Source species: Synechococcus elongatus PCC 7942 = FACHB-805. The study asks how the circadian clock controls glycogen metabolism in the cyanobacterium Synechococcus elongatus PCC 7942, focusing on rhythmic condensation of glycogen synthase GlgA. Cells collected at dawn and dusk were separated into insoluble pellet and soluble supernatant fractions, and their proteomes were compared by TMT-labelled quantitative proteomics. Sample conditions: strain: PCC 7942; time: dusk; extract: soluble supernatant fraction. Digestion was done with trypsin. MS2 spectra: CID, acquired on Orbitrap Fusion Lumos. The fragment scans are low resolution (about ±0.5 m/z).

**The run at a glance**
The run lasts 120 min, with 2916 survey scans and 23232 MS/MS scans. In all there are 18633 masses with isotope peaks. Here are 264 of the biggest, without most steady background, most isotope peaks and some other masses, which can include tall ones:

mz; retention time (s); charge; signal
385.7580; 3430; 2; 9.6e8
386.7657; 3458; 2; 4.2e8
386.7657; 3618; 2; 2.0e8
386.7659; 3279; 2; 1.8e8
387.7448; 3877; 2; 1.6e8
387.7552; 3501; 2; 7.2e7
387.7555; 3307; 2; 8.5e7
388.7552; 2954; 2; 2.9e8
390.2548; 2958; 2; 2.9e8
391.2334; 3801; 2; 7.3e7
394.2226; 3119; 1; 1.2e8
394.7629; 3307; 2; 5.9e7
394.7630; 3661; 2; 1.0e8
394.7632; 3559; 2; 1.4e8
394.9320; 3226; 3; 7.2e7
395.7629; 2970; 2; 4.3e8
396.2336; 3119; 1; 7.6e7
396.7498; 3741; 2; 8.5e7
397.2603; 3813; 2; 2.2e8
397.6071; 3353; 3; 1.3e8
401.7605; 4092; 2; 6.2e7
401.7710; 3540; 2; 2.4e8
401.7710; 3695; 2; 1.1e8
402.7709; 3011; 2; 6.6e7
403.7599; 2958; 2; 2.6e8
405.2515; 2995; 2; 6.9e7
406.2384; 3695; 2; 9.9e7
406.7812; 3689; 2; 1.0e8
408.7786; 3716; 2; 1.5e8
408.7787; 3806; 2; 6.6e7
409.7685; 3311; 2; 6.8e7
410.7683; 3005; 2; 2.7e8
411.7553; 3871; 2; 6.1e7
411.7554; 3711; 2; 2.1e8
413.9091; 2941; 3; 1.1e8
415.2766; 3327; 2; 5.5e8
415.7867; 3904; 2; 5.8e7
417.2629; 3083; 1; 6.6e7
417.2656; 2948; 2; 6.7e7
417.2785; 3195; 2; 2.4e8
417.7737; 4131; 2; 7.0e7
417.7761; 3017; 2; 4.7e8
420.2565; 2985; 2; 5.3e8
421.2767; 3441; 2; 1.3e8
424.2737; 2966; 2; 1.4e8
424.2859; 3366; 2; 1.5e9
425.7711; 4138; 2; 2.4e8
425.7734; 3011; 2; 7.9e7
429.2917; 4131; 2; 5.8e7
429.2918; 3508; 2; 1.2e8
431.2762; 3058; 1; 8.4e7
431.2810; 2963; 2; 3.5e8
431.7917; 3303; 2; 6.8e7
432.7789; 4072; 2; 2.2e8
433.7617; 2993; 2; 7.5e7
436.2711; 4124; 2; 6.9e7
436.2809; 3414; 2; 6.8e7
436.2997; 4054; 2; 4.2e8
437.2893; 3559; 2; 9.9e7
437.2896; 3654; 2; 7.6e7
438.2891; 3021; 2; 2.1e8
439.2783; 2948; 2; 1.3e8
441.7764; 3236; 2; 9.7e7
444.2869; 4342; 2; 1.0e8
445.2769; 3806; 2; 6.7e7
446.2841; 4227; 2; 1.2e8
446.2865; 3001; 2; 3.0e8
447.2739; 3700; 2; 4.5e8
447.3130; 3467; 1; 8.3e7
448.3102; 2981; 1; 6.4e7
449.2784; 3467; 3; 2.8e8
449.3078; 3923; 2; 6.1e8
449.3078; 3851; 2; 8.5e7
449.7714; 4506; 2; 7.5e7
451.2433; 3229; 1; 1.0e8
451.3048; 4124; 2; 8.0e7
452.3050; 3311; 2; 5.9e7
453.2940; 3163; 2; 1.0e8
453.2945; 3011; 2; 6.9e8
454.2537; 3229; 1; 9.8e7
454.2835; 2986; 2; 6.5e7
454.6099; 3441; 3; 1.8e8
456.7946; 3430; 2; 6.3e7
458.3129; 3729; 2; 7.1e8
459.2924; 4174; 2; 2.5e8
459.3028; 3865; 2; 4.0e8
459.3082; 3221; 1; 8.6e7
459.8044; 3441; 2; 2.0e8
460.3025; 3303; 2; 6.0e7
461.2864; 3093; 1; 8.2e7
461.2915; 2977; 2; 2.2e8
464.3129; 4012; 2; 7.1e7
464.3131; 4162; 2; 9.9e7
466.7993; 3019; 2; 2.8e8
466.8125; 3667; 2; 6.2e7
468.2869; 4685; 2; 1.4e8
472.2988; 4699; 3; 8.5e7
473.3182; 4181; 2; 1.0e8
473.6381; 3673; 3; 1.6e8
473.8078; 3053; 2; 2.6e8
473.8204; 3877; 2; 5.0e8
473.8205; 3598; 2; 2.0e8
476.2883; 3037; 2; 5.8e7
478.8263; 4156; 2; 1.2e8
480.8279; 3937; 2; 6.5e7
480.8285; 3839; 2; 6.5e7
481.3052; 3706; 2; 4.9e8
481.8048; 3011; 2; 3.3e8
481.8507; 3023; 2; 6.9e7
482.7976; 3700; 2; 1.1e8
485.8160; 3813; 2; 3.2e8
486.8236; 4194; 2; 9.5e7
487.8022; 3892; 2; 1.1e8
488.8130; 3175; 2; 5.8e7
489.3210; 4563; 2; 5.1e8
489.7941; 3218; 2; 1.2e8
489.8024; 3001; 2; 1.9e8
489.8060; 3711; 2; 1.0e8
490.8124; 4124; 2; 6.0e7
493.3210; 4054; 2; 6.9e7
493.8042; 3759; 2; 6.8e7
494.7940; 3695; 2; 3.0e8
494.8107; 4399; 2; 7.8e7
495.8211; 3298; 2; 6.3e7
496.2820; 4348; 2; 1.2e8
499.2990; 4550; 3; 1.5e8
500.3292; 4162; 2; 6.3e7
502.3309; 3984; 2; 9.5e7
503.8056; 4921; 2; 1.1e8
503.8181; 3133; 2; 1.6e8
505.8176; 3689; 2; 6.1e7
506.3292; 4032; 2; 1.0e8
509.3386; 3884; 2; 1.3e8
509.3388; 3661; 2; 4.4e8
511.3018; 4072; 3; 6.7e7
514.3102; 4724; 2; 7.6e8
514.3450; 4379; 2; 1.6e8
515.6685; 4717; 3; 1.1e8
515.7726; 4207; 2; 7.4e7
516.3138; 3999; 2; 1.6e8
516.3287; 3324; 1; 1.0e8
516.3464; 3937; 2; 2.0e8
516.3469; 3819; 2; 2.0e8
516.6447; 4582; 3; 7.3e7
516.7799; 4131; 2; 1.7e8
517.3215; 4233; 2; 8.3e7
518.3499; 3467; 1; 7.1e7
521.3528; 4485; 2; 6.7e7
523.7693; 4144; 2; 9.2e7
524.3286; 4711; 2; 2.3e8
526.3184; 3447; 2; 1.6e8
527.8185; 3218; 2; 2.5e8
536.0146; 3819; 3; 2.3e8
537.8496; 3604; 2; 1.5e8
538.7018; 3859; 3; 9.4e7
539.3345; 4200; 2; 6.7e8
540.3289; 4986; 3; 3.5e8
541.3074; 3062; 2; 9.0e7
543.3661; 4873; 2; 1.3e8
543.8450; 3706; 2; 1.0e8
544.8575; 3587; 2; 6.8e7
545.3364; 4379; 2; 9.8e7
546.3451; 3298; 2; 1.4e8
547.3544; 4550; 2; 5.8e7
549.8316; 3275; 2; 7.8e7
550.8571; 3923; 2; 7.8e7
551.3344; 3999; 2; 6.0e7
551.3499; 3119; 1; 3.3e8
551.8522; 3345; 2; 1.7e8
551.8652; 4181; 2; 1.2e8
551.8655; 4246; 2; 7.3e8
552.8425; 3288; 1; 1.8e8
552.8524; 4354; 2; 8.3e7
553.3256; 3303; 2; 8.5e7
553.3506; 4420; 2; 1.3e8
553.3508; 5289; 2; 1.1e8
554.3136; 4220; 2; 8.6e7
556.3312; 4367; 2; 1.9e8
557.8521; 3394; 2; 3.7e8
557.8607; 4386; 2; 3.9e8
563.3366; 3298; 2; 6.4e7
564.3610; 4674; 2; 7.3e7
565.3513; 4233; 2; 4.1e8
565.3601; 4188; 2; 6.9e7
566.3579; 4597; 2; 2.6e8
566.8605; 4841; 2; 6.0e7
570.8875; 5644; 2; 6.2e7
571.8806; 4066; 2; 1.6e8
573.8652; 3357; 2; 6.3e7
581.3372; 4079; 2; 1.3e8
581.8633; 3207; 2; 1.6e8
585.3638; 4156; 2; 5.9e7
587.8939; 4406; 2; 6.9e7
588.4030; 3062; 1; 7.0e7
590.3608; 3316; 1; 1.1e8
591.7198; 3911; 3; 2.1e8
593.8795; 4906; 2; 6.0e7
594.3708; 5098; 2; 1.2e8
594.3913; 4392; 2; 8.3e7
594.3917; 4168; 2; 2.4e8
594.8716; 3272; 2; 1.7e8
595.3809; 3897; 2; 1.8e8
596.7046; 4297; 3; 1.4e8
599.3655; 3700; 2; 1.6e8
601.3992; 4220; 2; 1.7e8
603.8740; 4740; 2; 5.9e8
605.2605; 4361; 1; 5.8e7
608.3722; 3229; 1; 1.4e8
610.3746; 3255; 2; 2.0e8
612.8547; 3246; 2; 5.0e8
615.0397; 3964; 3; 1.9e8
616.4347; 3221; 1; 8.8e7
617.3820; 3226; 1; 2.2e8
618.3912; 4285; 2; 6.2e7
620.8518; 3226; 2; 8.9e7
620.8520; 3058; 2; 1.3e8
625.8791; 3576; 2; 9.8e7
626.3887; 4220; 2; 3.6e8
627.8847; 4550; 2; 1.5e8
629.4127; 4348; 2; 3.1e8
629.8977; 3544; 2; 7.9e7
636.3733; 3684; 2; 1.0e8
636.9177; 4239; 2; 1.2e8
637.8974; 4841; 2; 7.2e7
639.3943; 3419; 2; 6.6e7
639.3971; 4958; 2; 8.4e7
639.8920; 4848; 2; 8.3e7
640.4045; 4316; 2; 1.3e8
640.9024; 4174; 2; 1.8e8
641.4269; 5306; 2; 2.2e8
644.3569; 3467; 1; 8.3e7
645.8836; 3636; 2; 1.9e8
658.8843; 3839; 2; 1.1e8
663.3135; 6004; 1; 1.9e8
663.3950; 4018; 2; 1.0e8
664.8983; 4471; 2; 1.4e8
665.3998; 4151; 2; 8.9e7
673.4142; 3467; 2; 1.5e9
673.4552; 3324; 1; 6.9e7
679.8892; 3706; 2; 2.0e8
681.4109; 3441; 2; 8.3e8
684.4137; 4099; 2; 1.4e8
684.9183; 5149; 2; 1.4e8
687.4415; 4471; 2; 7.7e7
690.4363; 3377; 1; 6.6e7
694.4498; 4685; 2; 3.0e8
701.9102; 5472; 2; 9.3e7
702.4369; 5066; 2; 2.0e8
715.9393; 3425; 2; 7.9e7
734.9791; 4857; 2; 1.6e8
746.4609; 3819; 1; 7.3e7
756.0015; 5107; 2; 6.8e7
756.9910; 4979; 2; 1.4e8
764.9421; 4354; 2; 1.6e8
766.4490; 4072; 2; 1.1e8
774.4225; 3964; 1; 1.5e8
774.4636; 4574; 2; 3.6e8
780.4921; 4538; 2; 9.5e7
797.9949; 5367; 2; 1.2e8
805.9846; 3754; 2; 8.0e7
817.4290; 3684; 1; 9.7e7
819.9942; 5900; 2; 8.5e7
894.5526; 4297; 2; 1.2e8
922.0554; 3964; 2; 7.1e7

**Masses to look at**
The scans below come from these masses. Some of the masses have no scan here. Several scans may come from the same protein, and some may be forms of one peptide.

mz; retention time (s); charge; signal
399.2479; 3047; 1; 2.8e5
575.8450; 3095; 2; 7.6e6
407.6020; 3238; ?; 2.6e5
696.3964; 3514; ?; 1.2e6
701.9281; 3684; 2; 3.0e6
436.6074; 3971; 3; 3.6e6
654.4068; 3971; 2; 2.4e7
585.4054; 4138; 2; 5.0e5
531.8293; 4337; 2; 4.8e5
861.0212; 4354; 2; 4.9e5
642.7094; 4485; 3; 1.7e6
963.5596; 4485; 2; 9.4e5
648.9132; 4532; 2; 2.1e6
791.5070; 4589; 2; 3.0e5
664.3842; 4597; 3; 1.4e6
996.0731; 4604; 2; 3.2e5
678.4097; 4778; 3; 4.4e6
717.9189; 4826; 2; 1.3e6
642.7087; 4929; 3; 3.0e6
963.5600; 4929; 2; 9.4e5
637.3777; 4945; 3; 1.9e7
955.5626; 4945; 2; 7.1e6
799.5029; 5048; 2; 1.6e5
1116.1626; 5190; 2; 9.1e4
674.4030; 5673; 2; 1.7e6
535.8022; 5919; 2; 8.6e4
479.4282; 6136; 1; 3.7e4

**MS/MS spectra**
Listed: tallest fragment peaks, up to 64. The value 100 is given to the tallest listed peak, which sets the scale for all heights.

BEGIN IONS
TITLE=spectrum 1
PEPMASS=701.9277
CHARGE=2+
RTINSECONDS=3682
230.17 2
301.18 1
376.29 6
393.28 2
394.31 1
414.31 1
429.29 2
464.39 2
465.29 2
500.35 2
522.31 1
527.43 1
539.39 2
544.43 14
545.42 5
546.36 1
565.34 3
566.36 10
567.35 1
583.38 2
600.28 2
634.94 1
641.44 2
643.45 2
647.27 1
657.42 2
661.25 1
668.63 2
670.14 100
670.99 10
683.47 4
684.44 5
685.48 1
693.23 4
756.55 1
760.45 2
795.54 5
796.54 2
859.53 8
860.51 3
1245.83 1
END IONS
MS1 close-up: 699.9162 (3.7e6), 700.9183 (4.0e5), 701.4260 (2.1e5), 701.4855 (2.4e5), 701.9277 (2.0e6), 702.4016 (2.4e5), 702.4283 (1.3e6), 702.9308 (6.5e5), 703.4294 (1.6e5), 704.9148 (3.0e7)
Labelled peaks:
- y1 +K(tmt), 376.29
- y3 +PA, 544.43
- y4 +V, 643.45
- b5, 760.45
- b6 +V, 859.53
- y3 isotope, 545.42
- b6 isotope, 860.51
Best candidate: (tmt)-AQAM(ox)LVPAK(tmt)
Estimated confidence: secure

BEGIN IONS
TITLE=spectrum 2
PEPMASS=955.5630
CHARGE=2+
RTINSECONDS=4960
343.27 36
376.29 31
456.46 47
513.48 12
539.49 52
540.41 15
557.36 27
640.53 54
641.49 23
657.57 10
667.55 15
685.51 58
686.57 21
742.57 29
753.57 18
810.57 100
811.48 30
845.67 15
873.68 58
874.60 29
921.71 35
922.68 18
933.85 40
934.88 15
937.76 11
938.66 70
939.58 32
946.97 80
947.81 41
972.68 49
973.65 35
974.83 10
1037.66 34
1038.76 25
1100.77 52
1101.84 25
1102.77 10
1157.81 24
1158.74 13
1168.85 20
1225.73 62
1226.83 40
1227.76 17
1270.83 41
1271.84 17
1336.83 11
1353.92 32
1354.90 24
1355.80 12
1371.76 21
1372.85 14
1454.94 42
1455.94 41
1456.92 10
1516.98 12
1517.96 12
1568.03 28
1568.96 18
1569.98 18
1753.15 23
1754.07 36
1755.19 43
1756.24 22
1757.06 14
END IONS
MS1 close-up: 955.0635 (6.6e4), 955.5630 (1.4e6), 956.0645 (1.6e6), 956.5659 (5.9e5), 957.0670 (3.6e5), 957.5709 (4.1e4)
Labelled peaks:
- y1 +K(tmt), 376.29
- y2 +Y, 539.49
- y3 +T, 640.53
- y4 +L, 753.57
- y5 +G, 810.57
- y6 +Q, 938.66
- y7 +V, 1037.66
- y8 +M, 1168.85
- y9 +G, 1225.73
- y10 +Q, 1353.92
- y11 +T, 1454.94
- y12 +L, 1568.03
- b1 +(tmt)-L, 343.27
- b2 +L, 456.46
- b3 +T, 557.36
- b4 +Q, 685.51
- b5 +G, 742.57
- b6 +M, 873.68
- b7 +V, 972.68
- b8 +Q, 1100.77
- b9 +G, 1157.81
- b10 +L, 1270.83
- b11 +T, 1371.76
- y10-NH3, 1336.83
- b4-H2O, 667.55
- b12-H2O, 1516.98
- b12-NH3, 1517.96
- a4, 657.57
- precursor-H2O++, 946.97
- y2 isotope, 540.41
- y3 isotope, 641.49
- b4 isotope, 686.57
- y5 isotope, 811.48
- b6 isotope, 874.60
- y6 isotope, 939.58
- b7 isotope, 973.65
- y7 isotope, 1038.76
- b8 isotope, 1101.84
- b9 isotope, 1158.74
- y9 isotope, 1226.83
- b10 isotope, 1271.84
- b11 isotope, 1372.85
- y11 isotope, 1455.94
- y12 isotope, 1568.96
Best candidate: (tmt)-LLTQGMVQGLTYK(tmt)
Estimated confidence: secure

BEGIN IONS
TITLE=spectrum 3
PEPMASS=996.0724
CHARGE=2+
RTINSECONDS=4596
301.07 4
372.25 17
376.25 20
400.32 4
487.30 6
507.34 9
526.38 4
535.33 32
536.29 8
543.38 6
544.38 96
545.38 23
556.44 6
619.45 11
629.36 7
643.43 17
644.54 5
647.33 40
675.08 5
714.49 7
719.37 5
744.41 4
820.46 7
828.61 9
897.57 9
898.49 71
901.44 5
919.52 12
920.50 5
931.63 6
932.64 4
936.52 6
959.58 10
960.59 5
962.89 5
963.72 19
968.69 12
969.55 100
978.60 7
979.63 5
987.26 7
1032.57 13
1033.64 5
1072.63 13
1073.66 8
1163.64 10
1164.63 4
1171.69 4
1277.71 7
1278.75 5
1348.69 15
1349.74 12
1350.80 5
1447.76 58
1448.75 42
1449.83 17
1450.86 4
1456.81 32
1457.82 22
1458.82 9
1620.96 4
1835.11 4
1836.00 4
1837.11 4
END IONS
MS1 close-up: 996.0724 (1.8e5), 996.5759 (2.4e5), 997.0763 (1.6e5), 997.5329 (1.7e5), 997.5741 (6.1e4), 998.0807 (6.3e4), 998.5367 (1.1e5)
Labelled peaks:
- y1 +K(tmt), 376.25
- y3 +PA, 544.38
- y4 +V, 643.43
- y5 +A, 714.49
- y6 +N, 828.61
- y7 +M, 959.58
- y8 +L, 1072.63
- y9 +V, 1171.69
- y12 +PST, 1456.81
- b1 +(tmt)-A, 301.07
- b2 +A, 372.25
- b3 +Y, 535.33
- b5 +PS, 719.37
- b6 +T, 820.46
- b7 +V, 919.52
- b8 +L, 1032.57
- b9 +M, 1163.64
- b10 +N, 1277.71
- b11 +A, 1348.69
- b12 +V, 1447.76
- y3-H2O, 526.38
- b7-H2O, 901.44
- a3, 507.34
- precursor-H2O++, 987.26
- b3 isotope, 536.29
- y3 isotope, 545.38
- y4 isotope, 644.54
- b7 isotope, 920.50
- y7 isotope, 960.59
- b8 isotope, 1033.64
- y8 isotope, 1073.66
- b9 isotope, 1164.63
- b10 isotope, 1278.75
- b11 isotope, 1349.74
- b12 isotope, 1448.75
- y12 isotope, 1457.82
Best candidate: (tmt)-AAYPSTVLMNAVPAK(tmt)
Estimated confidence: secure

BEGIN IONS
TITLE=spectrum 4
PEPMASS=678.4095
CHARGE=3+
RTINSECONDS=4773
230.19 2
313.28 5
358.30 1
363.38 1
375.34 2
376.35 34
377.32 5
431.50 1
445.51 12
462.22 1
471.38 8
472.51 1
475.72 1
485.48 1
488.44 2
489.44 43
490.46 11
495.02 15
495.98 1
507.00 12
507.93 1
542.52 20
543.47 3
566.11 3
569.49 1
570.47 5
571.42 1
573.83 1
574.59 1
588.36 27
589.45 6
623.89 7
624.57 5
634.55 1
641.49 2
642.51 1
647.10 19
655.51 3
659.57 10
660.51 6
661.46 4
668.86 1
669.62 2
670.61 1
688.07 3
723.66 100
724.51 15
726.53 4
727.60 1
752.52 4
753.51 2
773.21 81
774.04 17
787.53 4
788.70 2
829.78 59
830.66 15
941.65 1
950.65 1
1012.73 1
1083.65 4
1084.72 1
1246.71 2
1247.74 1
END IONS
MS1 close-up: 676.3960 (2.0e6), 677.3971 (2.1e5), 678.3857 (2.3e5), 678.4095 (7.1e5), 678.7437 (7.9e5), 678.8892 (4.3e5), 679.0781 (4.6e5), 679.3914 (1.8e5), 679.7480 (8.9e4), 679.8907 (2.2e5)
Labelled peaks:
- y1 +K(tmt), 376.35
- y2 +L, 489.44
- y3 +V, 588.36
- y4 +A, 659.57
- y5 +Q, 787.53
- b4, 655.51
- b5 +A, 726.53
- b7 +SQ, 941.65
- b8++ +A, 507.00
- b9 +A, 1083.65
- b10 +Y, 1246.71
- b10++, 623.89
- b11++ +Q, 688.07
- b12++ +A, 723.66
- b13++ +V, 773.21
- b14++ +L, 829.78
- y3-H2O, 570.47
- y4-H2O, 641.49
- b9++ or b3, 542.52
- y1 isotope, 377.32
- y2 isotope, 490.46
- y3-H2O isotope, 571.42
- y3 isotope, 589.45
- b5 isotope, 727.60
- y5 isotope, 788.70
- b9 isotope, 1084.72
- b10 isotope, 1247.74
Best candidate: (tmt)-QIALASQAAYQAVLK(tmt)
Estimated confidence: secure

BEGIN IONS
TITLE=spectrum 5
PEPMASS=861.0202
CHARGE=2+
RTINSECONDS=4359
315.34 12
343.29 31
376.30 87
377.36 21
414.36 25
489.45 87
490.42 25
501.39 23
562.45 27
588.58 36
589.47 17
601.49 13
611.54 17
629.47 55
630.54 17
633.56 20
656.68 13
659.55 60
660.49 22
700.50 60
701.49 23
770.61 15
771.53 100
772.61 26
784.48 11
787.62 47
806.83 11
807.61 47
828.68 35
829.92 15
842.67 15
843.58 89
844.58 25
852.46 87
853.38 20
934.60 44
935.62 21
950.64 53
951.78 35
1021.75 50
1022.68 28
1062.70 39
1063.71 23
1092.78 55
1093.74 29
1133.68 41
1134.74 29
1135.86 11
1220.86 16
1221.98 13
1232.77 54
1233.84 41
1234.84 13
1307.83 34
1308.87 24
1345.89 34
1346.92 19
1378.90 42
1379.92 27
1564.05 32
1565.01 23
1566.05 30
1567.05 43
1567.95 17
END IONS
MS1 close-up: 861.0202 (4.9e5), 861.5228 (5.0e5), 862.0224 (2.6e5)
Against scan 4, the neutral mass is about 312.18 Da lighter. Shared peaks include that scan's y1, y2, y3, y4 and y5. Moved by the same mass: that scan's b4 to 343.29 (b1 here), b5 to 414.36 (b2 here), b7 to 629.47 (b4 here), b9 to 771.53 (b6 here), b10 to 934.60 (b7 here).
Labelled peaks:
- y1 +K(tmt), 376.30
- y2 +L, 489.45
- y3 +V, 588.58
- y4 +A, 659.55
- y5 +Q, 787.62
- y6 +Y, 950.64
- y7 +A, 1021.75
- y8 +A, 1092.78
- y9 +Q, 1220.86
- y10 +S, 1307.83
- y11 +A, 1378.90
- b1 +(tmt)-L, 343.29
- b2 +A, 414.36
- b3 +S, 501.39
- b4 +Q, 629.47
- b5 +A, 700.50
- b6 +A, 771.53
- b7 +Y, 934.60
- b8 +Q, 1062.70
- b9 +A, 1133.68
- b10 +V, 1232.77
- b11 +L, 1345.89
- y5-NH3, 770.61
- b4-H2O, 611.54
- a1, 315.34
- a4, 601.49
- precursor-H2O++, 852.46
- y1 isotope, 377.36
- y2 isotope, 490.42
- y3 isotope, 589.47
- b4 isotope, 630.54
- y4 isotope, 660.49
- b5 isotope, 701.49
- b6 isotope, 772.61
- b7 isotope, 935.62
- y6 isotope, 951.78
- y7 isotope, 1022.68
- b8 isotope, 1063.71
- y8 isotope, 1093.74
- b9 isotope, 1134.74
- y9 isotope, 1221.98
- b10 isotope, 1233.84
- y10 isotope, 1308.87
- b11 isotope, 1346.92
- y11 isotope, 1379.92
Best candidate: (tmt)-LASQAAYQAVLK(tmt)
Estimated confidence: secure

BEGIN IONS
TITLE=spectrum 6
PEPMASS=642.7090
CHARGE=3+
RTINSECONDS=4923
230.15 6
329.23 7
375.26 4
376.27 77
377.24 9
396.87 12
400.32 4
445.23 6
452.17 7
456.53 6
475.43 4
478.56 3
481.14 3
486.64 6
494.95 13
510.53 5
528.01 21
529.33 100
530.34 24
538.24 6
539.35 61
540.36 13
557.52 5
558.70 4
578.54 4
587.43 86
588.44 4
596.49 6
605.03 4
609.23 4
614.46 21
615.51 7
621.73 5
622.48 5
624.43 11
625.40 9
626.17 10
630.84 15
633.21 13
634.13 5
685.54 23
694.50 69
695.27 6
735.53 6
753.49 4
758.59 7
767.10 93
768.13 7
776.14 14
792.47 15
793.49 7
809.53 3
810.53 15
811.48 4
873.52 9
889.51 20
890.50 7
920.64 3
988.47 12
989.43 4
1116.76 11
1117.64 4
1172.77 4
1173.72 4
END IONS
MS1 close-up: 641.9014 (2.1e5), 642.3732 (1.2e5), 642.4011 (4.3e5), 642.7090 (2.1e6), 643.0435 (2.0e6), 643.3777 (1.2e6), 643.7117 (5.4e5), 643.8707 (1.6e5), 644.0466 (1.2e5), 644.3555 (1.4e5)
Relative to scan 2, this peptide measures about 15.99 Da heavier. Shared peaks include scan 2's b3, y1, y2, y4 and y5. Moved by the same mass: that scan's b6 to 889.51, b7 to 988.47, b8 to 1116.76.
Labelled peaks:
- y1 +K(tmt), 376.27
- y2 +Y, 539.35
- y4 +LT, 753.49
- y5 +G, 810.53
- b3 +(tmt)-LLT, 557.52
- b6 +QGM(ox), 889.51
- b6++, 445.23
- b7 +V, 988.47
- b7++, 494.95
- b8 +Q, 1116.76
- b9++ +G, 587.43
- b11++ +LT, 694.50
- b12++ +Y, 776.14
- y3-H2O, 622.48
- y4-H2O, 735.53
- b12-H2O++, 767.10
- a3, 529.33
- y12++ or y5-H2O, 792.47
- y1 isotope, 377.24
- y2 isotope, 540.36
- y5 isotope, 811.48
- b6 isotope, 890.50
- b7 isotope, 989.43
- b8 isotope, 1117.64
Best candidate: (tmt)-LLTQGM(ox)VQGLTYK(tmt)
Estimated confidence: secure

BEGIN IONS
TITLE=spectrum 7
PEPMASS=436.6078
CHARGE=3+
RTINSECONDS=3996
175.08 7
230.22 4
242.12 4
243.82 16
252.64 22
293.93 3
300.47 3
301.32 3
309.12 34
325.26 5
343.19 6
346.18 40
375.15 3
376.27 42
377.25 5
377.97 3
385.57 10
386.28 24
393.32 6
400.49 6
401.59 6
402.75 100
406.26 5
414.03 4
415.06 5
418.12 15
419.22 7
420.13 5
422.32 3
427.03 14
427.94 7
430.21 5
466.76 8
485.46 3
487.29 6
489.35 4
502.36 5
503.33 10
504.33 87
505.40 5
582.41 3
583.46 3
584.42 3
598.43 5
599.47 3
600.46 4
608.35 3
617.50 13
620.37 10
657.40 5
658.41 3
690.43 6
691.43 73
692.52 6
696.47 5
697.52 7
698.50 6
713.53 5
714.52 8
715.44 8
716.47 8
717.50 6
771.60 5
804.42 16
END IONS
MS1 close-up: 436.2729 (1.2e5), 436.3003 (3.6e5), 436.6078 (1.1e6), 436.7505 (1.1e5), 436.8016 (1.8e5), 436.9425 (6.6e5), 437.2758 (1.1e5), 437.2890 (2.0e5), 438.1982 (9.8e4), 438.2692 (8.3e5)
Labelled peaks:
- y1 +K(tmt), 376.27
- y2 +Q, 504.33
- y2++, 252.64
- y3 +I, 617.50
- y3++, 309.12
- b1 +(tmt)-I, 343.19
- b3 +NY, 620.37
- b4 +A, 691.43
- b4++, 346.18
- b5 +I, 804.42
- b5++, 402.75
- y2-NH3, 487.29
- y1 isotope, 377.25
- y2 isotope, 505.40
- b4 isotope, 692.52
Best candidate: (tmt)-INYAIQK(tmt)
Estimated confidence: favoured
Competing matches: (tmt)-LANYLQK(tmt) (outside chance)
Another sequence also explains some of the peaks.

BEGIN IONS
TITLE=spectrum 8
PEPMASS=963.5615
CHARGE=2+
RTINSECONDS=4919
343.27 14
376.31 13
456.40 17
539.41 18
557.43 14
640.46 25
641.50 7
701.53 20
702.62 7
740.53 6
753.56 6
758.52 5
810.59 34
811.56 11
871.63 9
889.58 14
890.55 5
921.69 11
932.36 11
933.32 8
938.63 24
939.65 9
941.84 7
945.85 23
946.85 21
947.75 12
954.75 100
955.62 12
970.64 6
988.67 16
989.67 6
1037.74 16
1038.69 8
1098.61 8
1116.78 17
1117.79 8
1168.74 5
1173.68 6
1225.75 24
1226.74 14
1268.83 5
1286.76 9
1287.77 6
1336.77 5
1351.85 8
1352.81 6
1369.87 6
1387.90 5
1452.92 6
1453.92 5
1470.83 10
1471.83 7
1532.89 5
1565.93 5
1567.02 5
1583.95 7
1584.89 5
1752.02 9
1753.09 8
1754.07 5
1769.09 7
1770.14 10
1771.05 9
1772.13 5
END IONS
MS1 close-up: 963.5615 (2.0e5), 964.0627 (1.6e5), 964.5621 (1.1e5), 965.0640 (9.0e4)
Same neutral mass as scan 6, in a different charge state and at about the same time. Shared peaks include scan 6's b3, b6, b7, b8, y1, y4 and y5.
Labelled peaks:
- y1 +K(tmt), 376.31
- y3 +TY, 640.46
- y4 +L, 753.56
- y5 +G, 810.59
- y6 +Q, 938.63
- y7 +V, 1037.74
- y11, 1470.83
- y12 +L, 1583.95
- b1 +(tmt)-L, 343.27
- b2 +L, 456.40
- b3 +T, 557.43
- b6 +QGM(ox), 889.58
- b7 +V, 988.67
- b8 +Q, 1116.78
- b9 +G, 1173.68
- b10 +L, 1286.76
- b11 +T, 1387.90
- y6-NH3, 921.69
- y10-H2O, 1351.85
- y11-H2O, 1452.92
- y12-H2O, 1565.93
- y12-NH3, 1567.02
- b6-H2O, 871.63
- b7-H2O, 970.64
- b8-H2O, 1098.61
- b10-H2O, 1268.83
- b12-H2O, 1532.89
- y2 or b3-H2O, 539.41
- precursor-H2O++, 954.75
- y3 isotope, 641.50
- y5 isotope, 811.56
- b6 isotope, 890.55
- y6 isotope, 939.65
- b7 isotope, 989.67
- y7 isotope, 1038.69
- b8 isotope, 1117.79
- b10 isotope, 1287.77
- y11 isotope, 1471.83
- y12 isotope, 1584.89
Best candidate: (tmt)-LLTQGM(ox)VQGLTYK(tmt)
Estimated confidence: secure

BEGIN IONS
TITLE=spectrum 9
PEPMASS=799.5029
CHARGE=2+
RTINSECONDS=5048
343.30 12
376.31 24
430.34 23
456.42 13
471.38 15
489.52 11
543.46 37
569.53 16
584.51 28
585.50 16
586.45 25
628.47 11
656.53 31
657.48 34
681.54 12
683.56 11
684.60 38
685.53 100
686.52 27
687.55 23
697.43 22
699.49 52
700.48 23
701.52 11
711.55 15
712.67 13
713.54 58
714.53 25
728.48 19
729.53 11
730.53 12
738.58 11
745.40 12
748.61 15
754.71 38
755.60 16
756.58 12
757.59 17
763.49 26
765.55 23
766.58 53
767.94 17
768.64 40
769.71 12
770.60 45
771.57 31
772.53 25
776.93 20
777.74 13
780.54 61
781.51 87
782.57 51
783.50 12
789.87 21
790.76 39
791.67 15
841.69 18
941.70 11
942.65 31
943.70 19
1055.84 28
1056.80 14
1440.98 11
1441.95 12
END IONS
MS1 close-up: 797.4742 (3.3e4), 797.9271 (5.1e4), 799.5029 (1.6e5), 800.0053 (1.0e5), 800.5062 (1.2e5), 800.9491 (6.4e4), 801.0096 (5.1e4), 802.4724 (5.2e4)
Labelled peaks:
- y1 +K(tmt), 376.31
- y3 +H(ox)G, 586.45
- y4 +A, 657.48
- y5 +I, 770.60
- y6 +A, 841.69
- y7 +T, 942.65
- y8 +L, 1055.84
- b2 +(tmt)-SL, 430.34
- b3 +I, 543.46
- b4 +L, 656.53
- b5 +T, 757.59
- b7 +AI, 941.70
- a4, 628.47
- precursor-H2O++, 790.76
- y7 isotope, 943.70
- y8 isotope, 1056.80
Best candidate: (tmt)-SLILTAIAH(ox)GK(tmt)
Estimated confidence: favoured

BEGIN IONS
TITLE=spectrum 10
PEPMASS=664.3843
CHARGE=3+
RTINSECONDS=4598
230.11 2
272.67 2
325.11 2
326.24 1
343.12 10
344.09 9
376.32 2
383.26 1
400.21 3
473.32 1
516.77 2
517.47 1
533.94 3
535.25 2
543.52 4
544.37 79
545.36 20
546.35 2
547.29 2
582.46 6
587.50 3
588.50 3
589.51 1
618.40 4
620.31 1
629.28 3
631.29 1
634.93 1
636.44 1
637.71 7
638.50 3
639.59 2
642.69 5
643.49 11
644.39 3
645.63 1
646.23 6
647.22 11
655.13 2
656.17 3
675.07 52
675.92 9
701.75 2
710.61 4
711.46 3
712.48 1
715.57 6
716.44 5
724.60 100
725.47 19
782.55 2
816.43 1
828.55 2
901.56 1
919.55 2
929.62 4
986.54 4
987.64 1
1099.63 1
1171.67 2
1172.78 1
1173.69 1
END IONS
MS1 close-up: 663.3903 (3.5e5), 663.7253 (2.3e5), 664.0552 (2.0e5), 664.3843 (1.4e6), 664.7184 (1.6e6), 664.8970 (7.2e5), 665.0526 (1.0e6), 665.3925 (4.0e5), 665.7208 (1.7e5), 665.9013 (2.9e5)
Same neutral mass as scan 3, at another charge and at about the same time. Shared peaks include scan 3's b3, y3, y4 and y9.
Labelled peaks:
- y3 +PAK(tmt), 544.37
- y3++, 272.67
- y4 +V, 643.49
- y9, 1171.67
- b3 +(tmt)-AAY, 535.25
- b8++, 516.77
- b9++ +M, 582.46
- b11++ +NA, 675.07
- b12++ +V, 724.60
- b12-H2O++, 715.57
- y3 isotope, 545.36
- y4 isotope, 644.39
- y9 isotope, 1172.78
Best candidate: (tmt)-AAYPSTVLMNAVPAK(tmt)
Estimated confidence: secure

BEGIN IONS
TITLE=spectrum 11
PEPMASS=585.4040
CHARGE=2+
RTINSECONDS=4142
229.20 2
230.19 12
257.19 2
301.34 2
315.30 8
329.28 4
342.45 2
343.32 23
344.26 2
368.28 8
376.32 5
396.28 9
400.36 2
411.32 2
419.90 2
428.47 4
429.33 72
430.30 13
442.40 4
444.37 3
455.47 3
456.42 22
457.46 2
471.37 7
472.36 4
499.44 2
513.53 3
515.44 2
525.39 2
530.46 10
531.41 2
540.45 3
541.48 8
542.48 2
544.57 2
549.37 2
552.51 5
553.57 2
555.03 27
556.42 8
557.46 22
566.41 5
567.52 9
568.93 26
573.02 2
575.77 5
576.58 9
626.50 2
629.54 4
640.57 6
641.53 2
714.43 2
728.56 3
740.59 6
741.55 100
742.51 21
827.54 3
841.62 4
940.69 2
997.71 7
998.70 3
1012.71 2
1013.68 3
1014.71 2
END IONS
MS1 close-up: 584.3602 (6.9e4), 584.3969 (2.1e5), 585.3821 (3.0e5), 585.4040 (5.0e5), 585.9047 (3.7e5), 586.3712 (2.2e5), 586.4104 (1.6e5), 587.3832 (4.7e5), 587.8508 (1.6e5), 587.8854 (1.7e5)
Labelled peaks:
- y1 +K(tmt), 376.32
- y3 +PG, 530.46
- y4 +V, 629.54
- y4++, 315.30
- y5 +V, 728.56
- y6 +I, 841.62
- b1 +(tmt)-V, 329.28
- b2 +I, 442.40
- b3 +V, 541.48
- b4 +V, 640.57
- a1, 301.34
- precursor-H2O++, 576.58
- y3 isotope, 531.41
- b3 isotope, 542.48
- b4 isotope, 641.53
Best candidate: (tmt)-VIVVPGK(tmt)
Estimated confidence: probable

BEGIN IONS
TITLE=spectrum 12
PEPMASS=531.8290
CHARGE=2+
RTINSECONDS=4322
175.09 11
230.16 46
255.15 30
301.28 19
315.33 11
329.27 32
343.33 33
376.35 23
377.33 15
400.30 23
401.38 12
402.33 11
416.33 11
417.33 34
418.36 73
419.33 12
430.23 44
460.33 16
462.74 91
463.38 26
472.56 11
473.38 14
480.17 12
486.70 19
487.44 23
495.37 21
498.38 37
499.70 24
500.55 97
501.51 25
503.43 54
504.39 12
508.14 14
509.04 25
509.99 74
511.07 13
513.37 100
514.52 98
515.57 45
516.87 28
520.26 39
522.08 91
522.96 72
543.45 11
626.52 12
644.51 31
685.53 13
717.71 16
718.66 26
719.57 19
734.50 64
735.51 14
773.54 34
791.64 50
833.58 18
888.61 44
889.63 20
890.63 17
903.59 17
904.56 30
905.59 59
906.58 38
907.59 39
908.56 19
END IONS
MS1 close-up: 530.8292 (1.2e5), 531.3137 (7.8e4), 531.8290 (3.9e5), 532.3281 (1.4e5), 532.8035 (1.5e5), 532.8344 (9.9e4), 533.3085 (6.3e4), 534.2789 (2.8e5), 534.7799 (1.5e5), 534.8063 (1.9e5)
Labelled peaks:
- y1 +R, 175.09
- y3 +FP, 419.33
- y4 +T, 520.26
- y6 +TL, 734.50
- b1 +(tmt)-V, 329.27
- b2 +T, 430.23
- b3 +L, 543.45
- b4 +T, 644.51
- b5 +F, 791.64
- b6 +P, 888.61
- b4-H2O, 626.52
- b5-H2O, 773.54
- a1, 301.28
- y6 isotope, 735.51
- b6 isotope, 889.63
Best candidate: (tmt)-VTLTFPR
Estimated confidence: secure

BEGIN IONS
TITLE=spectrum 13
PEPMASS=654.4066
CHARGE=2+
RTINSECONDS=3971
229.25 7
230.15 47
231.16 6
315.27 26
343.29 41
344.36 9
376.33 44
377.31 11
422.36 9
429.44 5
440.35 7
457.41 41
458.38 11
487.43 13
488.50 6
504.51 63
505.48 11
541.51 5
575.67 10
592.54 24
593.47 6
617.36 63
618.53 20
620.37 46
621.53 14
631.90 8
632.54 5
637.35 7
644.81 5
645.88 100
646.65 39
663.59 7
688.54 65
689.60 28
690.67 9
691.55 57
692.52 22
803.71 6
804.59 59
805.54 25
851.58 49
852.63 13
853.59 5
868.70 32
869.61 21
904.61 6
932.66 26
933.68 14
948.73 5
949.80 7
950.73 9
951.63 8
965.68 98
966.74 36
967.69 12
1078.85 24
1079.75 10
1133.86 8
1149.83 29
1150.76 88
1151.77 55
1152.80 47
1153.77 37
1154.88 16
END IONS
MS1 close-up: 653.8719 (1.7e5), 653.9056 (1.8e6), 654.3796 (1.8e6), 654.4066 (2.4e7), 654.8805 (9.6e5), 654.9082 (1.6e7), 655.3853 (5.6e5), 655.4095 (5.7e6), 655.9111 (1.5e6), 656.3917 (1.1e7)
Labelled peaks:
- y1 +K(tmt), 376.33
- y2 +Q, 504.51
- y3 +I, 617.36
- y4 +A, 688.54
- y5 +Y, 851.58
- y6 +N, 965.68
- b1 +(tmt)-I, 343.29
- b2 +N, 457.41
- b3 +Y, 620.37
- b4 +A, 691.55
- b5 +I, 804.59
- b6 +Q, 932.66
- y2-NH3, 487.43
- y6-NH3, 948.73
- b2-NH3, 440.35
- a1, 315.27
- a2, 429.44
- a3, 592.54
- a6, 904.61
- precursor-H2O++, 645.88
- y1 isotope, 377.31
- b2 isotope, 458.38
- y2 isotope, 505.48
- y3 isotope, 618.53
- b3 isotope, 621.53
- y4 isotope, 689.60
- b4 isotope, 692.52
- b5 isotope, 805.54
- y5 isotope, 852.63
- b6 isotope, 933.68
- y6 isotope, 966.74
Best candidate: (tmt)-INYAIQK(tmt)
Estimated confidence: secure

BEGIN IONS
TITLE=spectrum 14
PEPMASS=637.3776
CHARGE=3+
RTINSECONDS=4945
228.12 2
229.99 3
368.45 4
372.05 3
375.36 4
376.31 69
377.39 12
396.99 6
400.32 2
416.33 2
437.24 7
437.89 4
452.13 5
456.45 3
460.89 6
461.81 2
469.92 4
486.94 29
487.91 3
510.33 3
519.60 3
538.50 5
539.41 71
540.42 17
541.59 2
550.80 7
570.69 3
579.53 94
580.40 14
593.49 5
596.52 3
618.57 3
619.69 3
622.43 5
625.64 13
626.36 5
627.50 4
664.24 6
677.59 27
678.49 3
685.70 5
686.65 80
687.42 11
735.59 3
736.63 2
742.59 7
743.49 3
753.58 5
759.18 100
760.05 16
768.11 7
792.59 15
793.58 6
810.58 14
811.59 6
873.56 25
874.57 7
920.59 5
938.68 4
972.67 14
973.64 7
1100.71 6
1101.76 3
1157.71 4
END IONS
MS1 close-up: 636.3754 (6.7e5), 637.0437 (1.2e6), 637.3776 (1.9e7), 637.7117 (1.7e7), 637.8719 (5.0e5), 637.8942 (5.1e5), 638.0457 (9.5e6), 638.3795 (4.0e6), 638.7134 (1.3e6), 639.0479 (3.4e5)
The same neutral mass as scan 2, in a different charge state and at about the same time. Recurring here: that scan's b7, b8, b9, y1, y2, y4, y5 and y6.
Labelled peaks:
- y1 +K(tmt), 376.31
- y2 +Y, 539.41
- y4 +LT, 753.58
- y5 +G, 810.58
- y6 +Q, 938.68
- y6++, 469.92
- y7++ +V, 519.60
- b2 +(tmt)-LL, 456.45
- b5 +TQG, 742.59
- b6 +M, 873.56
- b7 +V, 972.67
- b7++, 486.94
- b8 +Q, 1100.71
- b9 +G, 1157.71
- b9++, 579.53
- b11++ +LT, 686.65
- b12++ +Y, 768.11
- y3-H2O, 622.43
- y4-H2O, 735.59
- y5-H2O, 792.59
- y6-H2O, 920.59
- b12-H2O++, 759.18
- y10++ or b11-H2O++, 677.59
- y1 isotope, 377.39
- y2 isotope, 540.42
- b5 isotope, 743.49
- y5 isotope, 811.59
- b6 isotope, 874.57
- b7 isotope, 973.64
- b8 isotope, 1101.76
Best candidate: (tmt)-LLTQGMVQGLTYK(tmt)
Estimated confidence: secure

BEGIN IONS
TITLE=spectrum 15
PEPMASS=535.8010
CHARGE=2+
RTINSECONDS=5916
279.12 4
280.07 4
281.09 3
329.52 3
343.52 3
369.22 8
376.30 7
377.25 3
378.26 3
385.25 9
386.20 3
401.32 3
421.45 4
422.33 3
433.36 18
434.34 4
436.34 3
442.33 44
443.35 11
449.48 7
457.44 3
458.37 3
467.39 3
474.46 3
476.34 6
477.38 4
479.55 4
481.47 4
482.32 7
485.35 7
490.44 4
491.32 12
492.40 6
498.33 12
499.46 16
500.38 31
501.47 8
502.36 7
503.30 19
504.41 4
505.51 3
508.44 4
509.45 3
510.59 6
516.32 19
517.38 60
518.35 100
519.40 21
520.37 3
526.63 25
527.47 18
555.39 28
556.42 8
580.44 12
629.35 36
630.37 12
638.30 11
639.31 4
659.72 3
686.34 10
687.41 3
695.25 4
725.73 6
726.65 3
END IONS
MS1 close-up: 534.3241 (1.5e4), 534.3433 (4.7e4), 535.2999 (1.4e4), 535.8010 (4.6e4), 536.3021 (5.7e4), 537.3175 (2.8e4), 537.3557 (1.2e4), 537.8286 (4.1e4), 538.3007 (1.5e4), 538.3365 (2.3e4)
Labelled peaks:
- y1 +K(tmt), 376.30
- y2 +G, 433.36
- y3 +F, 580.44
- b4, 491.32
- b5 +F, 638.30
- y2 isotope, 434.34
- b5 isotope, 639.31
Best candidate: (ac)-MFGLFGK(tmt)
Estimated confidence: probable

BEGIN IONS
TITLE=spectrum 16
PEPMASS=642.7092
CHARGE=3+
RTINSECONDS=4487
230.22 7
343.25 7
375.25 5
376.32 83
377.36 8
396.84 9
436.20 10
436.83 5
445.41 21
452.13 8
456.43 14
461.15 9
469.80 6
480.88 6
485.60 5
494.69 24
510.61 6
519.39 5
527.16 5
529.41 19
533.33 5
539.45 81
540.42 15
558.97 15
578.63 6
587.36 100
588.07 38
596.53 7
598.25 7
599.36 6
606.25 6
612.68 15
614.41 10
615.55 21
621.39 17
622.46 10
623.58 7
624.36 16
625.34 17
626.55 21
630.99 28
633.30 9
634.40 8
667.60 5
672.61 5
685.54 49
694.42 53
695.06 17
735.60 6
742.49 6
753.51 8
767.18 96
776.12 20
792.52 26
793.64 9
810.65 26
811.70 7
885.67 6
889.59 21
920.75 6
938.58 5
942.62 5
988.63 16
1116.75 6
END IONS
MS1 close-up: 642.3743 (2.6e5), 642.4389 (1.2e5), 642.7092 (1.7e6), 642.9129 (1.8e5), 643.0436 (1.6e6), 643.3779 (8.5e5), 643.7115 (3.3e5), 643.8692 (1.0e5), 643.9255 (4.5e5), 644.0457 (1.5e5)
Same precursor as scan 6, but 7 min earlier. The peaks in common include scan 6's b8, b9++, b11++, b12++, y1, y2, y4 and y5.
Labelled peaks:
- y1 +K(tmt), 376.32
- y2 +Y, 539.45
- y4 +LT, 753.51
- y5 +G, 810.65
- y6 +Q, 938.58
- y6++, 469.80
- y7++ +V, 519.39
- y9++ +GM(ox), 621.39
- b1 +(tmt)-L, 343.25
- b2 +L, 456.43
- b5 +TQG, 742.49
- b6 +M(ox), 889.59
- b6++, 445.41
- b7 +V, 988.63
- b8 +Q, 1116.75
- b8++, 558.97
- b9++ +G, 587.36
- b11++ +LT, 694.42
- b12++ +Y, 776.12
- y4-H2O, 735.60
- b4-H2O, 667.60
- b12-H2O++, 767.18
- a3, 529.41
- b4 or y10++, 685.54
- y12++ or y5-H2O, 792.52
- y2 isotope, 540.42
- y5 isotope, 811.70
Best candidate: (tmt)-LLTQGM(ox)VQGLTYK(tmt)
Estimated confidence: secure

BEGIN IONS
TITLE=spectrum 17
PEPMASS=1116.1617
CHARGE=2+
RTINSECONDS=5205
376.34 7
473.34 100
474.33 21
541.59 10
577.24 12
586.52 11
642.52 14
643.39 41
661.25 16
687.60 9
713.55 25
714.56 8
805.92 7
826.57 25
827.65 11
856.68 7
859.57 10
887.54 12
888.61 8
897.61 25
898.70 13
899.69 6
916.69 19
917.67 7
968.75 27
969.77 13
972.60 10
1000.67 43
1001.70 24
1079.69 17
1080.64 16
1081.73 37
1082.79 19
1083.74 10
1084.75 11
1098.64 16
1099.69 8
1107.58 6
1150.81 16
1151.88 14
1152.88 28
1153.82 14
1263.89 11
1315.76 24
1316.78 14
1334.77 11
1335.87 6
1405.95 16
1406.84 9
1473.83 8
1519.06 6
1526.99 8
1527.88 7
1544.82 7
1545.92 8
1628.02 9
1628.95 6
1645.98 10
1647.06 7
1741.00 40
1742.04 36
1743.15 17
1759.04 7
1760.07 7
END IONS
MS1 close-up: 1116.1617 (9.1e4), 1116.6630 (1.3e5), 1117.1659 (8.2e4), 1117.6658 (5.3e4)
Labelled peaks:
- y1 +K(tmt), 376.34
- y2 +P, 473.34
- y3 +I, 586.52
- y4 +T, 687.60
- y6 +TA, 859.57
- y7 +G, 916.69
- y8 +Y, 1079.69
- y9 +A, 1150.81
- y10 +L, 1263.89
- y11 +A, 1334.77
- y12 +A, 1405.95
- y13 +I, 1519.06
- b5, 642.52
- b6 +A, 713.55
- b7 +I, 826.57
- b8 +A, 897.61
- b9 +A, 968.75
- b10 +L, 1081.73
- b11 +A, 1152.88
- b12 +Y, 1315.76
- b14 +GT, 1473.83
- b16 +AT, 1645.98
- b17 +I, 1759.04
- b15-H2O, 1526.99
- b16-H2O, 1628.02
- y2 isotope, 474.33
- b6 isotope, 714.56
- b7 isotope, 827.65
- y7 isotope, 917.67
- b9 isotope, 969.77
- b10 isotope, 1082.79
- y9 isotope, 1151.88
- b11 isotope, 1153.82
- b12 isotope, 1316.78
- y11 isotope, 1335.87
- y12 isotope, 1406.84
- b16 isotope, 1647.06
- b17 isotope, 1760.07
Best candidate: (tmt)-VGGAQAIAALAYGTATIPK(tmt)
Estimated confidence: secure

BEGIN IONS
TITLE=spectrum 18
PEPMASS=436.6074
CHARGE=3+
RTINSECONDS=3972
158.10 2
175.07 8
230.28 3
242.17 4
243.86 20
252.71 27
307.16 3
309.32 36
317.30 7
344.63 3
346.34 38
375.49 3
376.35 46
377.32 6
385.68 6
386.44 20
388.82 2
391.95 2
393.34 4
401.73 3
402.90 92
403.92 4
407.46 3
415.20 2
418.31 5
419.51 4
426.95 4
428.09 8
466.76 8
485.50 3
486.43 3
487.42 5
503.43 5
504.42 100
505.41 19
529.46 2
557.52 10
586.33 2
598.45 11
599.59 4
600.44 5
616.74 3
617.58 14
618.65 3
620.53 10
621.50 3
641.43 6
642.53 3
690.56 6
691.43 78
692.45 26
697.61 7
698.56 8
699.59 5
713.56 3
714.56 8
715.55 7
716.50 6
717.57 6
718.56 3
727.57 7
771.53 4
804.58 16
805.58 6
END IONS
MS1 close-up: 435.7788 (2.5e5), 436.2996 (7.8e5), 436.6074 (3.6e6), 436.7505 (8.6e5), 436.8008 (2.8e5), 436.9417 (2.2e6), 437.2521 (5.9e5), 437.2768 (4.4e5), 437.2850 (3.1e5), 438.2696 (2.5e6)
Same neutral mass as scan 13, in a different charge state and at about the same time. Shared peaks include scan 13's b3, b4, b5, y1, y2 and y3.
Labelled peaks:
- y1 +K(tmt), 376.35
- y2 +Q, 504.42
- y2++, 252.71
- y3 +I, 617.58
- y3++, 309.32
- b3 +(tmt)-INY, 620.53
- b4 +A, 691.43
- b4++, 346.34
- b5 +I, 804.58
- b5++, 402.90
- y2-NH3, 487.42
- y3-NH3, 600.44
- y1 isotope, 377.32
- y2 isotope, 505.41
- y3 isotope, 618.65
- b3 isotope, 621.50
- b4 isotope, 692.45
- b5 isotope, 805.58
Best candidate: (tmt)-INYAIQK(tmt)
Estimated confidence: probable
Competing matches: (tmt)-LANYLQK(tmt) (outside chance)
Another sequence also explains some of the peaks.

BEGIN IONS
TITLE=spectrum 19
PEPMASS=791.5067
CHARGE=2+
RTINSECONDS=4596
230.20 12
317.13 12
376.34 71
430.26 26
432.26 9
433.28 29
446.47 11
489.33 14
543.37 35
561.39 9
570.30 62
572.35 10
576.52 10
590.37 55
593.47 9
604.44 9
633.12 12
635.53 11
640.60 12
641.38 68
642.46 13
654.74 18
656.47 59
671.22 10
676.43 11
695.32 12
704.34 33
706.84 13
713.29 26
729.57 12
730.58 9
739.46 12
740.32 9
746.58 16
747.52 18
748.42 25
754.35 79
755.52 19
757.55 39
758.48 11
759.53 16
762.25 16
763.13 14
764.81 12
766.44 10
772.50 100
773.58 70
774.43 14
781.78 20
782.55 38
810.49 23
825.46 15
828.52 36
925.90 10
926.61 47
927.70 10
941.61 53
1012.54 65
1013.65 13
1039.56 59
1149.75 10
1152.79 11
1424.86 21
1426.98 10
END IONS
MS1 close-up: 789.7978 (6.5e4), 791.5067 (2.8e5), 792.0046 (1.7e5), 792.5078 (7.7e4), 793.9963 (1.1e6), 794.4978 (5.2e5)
Labelled peaks:
- y1 +K(tmt), 376.34
- y2 +G, 433.28
- y3 +H, 570.30
- y4 +A, 641.38
- y5 +I, 754.35
- y6 +A, 825.46
- y7 +T, 926.61
- y8 +L, 1039.56
- y9 +I, 1152.79
- b1 +(tmt)-S, 317.13
- b2 +L, 430.26
- b3 +I, 543.37
- b4 +L, 656.47
- b5 +T, 757.55
- b6 +A, 828.52
- b7 +I, 941.61
- b8 +A, 1012.54
- b9 +H, 1149.75
- b5-H2O, 739.46
- b6-H2O, 810.49
- precursor-H2O++, 782.55
- y4 isotope, 642.46
- y5 isotope, 755.52
- b5 isotope, 758.48
- y7 isotope, 927.70
- b8 isotope, 1013.65
Best candidate: (tmt)-SLILTAIAHGK(tmt)
Estimated confidence: secure

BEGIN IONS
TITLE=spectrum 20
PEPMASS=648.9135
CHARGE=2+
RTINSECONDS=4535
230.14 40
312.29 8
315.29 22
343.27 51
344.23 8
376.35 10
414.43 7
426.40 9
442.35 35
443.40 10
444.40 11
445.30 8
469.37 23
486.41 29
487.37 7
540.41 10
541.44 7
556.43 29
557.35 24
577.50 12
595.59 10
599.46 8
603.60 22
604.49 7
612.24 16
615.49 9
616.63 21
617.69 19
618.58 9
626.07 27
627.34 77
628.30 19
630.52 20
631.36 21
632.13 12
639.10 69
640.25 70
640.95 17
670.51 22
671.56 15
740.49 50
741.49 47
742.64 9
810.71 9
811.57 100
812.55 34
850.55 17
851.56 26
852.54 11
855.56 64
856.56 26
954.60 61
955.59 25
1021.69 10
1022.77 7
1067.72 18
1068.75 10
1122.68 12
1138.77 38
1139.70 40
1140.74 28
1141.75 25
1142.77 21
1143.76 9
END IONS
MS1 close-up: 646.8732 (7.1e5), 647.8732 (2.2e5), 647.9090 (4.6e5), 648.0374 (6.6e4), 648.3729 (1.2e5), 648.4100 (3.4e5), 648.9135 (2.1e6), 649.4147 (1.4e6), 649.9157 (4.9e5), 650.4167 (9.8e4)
Labelled peaks:
- y4, 486.41
- y5 +A, 557.35
- y6 +I, 670.51
- y7 +A, 741.49
- y8 +N, 855.56
- y9 +V, 954.60
- b1 +(tmt)-L, 343.27
- b2 +V, 442.35
- b3 +N, 556.43
- b4 +A, 627.34
- b5 +I, 740.49
- b6 +A, 811.57
- b8 +PL, 1021.69
- b9 +T, 1122.68
- a1, 315.29
- a2, 414.43
- a4, 599.46
- precursor-H2O++, 640.25
- b2 isotope, 443.40
- y4 isotope, 487.37
- b4 isotope, 628.30
- y7 isotope, 742.64
- b6 isotope, 812.55
- y8 isotope, 856.56
- y9 isotope, 955.59
- b8 isotope, 1022.77
Best candidate: (tmt)-LVNAIAPLTR
Estimated confidence: secure

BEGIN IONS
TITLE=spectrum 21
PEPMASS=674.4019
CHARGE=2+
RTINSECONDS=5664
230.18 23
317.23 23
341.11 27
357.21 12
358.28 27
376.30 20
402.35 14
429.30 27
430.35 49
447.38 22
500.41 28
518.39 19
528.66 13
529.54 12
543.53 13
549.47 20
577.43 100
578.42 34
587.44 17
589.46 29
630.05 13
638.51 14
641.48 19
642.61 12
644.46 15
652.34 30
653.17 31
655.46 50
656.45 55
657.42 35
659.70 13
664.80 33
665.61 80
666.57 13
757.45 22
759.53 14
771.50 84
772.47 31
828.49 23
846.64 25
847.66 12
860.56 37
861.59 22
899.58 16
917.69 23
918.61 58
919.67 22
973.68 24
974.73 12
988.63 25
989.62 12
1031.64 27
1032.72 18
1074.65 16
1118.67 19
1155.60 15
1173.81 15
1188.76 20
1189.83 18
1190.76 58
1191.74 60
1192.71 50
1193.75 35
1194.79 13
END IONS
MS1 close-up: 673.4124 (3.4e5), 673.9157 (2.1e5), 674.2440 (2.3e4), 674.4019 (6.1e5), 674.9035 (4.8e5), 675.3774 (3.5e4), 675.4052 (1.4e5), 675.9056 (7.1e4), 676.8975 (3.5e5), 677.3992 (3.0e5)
Labelled peaks:
- y6, 771.50
- y7 +F, 918.61
- y8 +L, 1031.64
- b1 +(tmt)-S, 317.23
- b2 +L, 430.35
- b3 +F, 577.43
- b5 +PW, 860.56
- b6 +L, 973.68
- b7 +T, 1074.65
- b8 +V, 1173.81
- y3-NH3, 358.28
- b4-H2O, 656.45
- a2, 402.35
- a3, 549.47
- precursor-H2O++, 665.61
- b3 isotope, 578.42
- y6 isotope, 772.47
- b5 isotope, 861.59
- y7 isotope, 919.67
- b6 isotope, 974.73
- y8 isotope, 1032.72
Best candidate: (tmt)-SLFPWLTVR
Estimated confidence: secure

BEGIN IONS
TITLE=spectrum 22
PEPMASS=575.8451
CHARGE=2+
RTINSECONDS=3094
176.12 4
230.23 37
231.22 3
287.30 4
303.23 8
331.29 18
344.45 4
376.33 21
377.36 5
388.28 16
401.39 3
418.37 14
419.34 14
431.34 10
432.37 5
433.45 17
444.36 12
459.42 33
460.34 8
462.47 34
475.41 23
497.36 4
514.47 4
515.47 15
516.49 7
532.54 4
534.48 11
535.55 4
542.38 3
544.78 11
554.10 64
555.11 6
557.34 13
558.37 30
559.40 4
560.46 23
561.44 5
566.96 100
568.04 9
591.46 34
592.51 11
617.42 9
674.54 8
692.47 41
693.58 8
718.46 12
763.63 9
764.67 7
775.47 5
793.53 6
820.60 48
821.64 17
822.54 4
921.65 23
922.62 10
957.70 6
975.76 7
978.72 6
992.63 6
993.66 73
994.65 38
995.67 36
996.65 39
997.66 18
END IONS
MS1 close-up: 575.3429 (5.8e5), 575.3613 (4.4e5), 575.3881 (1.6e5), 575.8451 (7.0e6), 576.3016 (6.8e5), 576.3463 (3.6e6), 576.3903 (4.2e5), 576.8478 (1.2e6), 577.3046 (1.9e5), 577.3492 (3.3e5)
Labelled peaks:
- y1 +K(tmt), 376.33
- y2 +G, 433.45
- y3 +T, 534.48
- y4 +G, 591.46
- y5 +T, 692.47
- y6 +A, 763.63
- y7 +G, 820.60
- b1 +(tmt)-T, 331.29
- b2 +G, 388.28
- b3 +A, 459.42
- b4 +T, 560.46
- b5 +G, 617.42
- b6 +T, 718.46
- b7 +G, 775.47
- y5-H2O, 674.54
- b4-H2O, 542.38
- a1, 303.23
- a3, 431.34
- precursor-H2O++, 566.96
- y1 isotope, 377.36
- b3 isotope, 460.34
- y3 isotope, 535.55
- b4 isotope, 561.44
- y4 isotope, 592.51
- y5 isotope, 693.58
- y7 isotope, 821.64
Best candidate: (tmt)-TGATGTGK(tmt)
Estimated confidence: secure

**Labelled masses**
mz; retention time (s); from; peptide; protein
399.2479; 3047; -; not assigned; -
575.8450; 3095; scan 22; (tmt)-TGATGTGK(tmt); kaiC
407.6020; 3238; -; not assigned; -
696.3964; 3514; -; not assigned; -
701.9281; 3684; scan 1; (tmt)-AQAM(ox)LVPAK(tmt); msrA
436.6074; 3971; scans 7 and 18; (tmt)-INYAIQK(tmt); kaiC
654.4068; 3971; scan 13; (tmt)-INYAIQK(tmt); kaiC
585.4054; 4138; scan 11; (tmt)-VIVVPGK(tmt); leuS
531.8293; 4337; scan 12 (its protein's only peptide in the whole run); (tmt)-VTLTFPR; Iron-sulfur cluster binding protein (Q31LB0) (rests on one peptide)
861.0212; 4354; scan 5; (tmt)-LASQAAYQAVLK(tmt); msrA
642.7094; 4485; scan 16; (tmt)-LLTQGM(ox)VQGLTYK(tmt); leuS
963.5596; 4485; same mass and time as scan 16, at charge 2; (tmt)-LLTQGM(ox)VQGLTYK(tmt); leuS
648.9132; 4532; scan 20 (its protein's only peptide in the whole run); (tmt)-LVNAIAPLTR; D-alanyl-D-alanine carboxypeptidase/D-alanyl-D-alanine-endopeptidase (Q31LV5) (rests on one peptide)
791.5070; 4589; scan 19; (tmt)-SLILTAIAHGK(tmt); Homoserine dehydrogenase (Q31LE9)
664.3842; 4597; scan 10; (tmt)-AAYPSTVLMNAVPAK(tmt); hisD
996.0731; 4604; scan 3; (tmt)-AAYPSTVLMNAVPAK(tmt); hisD
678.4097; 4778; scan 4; (tmt)-QIALASQAAYQAVLK(tmt); msrA
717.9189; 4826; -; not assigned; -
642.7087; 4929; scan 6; (tmt)-LLTQGM(ox)VQGLTYK(tmt); leuS
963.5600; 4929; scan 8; (tmt)-LLTQGM(ox)VQGLTYK(tmt); leuS
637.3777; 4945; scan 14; (tmt)-LLTQGMVQGLTYK(tmt); leuS
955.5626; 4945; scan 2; (tmt)-LLTQGMVQGLTYK(tmt); leuS
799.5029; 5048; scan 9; (tmt)-SLILTAIAH(ox)GK(tmt) (uncertain); Homoserine dehydrogenase (Q31LE9), if the peptide is right
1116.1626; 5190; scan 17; (tmt)-VGGAQAIAALAYGTATIPK(tmt); hisD
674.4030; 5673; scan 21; (tmt)-SLFPWLTVR; cmpC
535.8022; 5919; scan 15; (ac)-MFGLFGK(tmt); msrA
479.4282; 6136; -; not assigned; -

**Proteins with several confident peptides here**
- Scans 1, 4, 5 and 15: 4 peptides of Peptide methionine sulfoxide reductase MsrA (msrA, Q31LV2). These scans cover residues 1-7, 22-30 and 151-165 of its 246 residues.
- Scans 2, 6, 8, 11, 14 and 16: 2 peptides of Leucine--tRNA ligase (leuS, Q31LW9). These scans cover residues 583-595 and 850-856 of its 865 residues.
- Scans 3, 10 and 17: 2 peptides of Histidinol dehydrogenase (hisD, Q5MZ26). These scans cover residues 136-150 and 188-206 of its 434 residues.
- Scans 13, 18 and 22: 2 peptides of Circadian clock oscillator protein KaiC (kaiC, Q79PF4). These scans cover residues 130-136 and 287-294 of its 519 residues. Scan 7 may belong here too.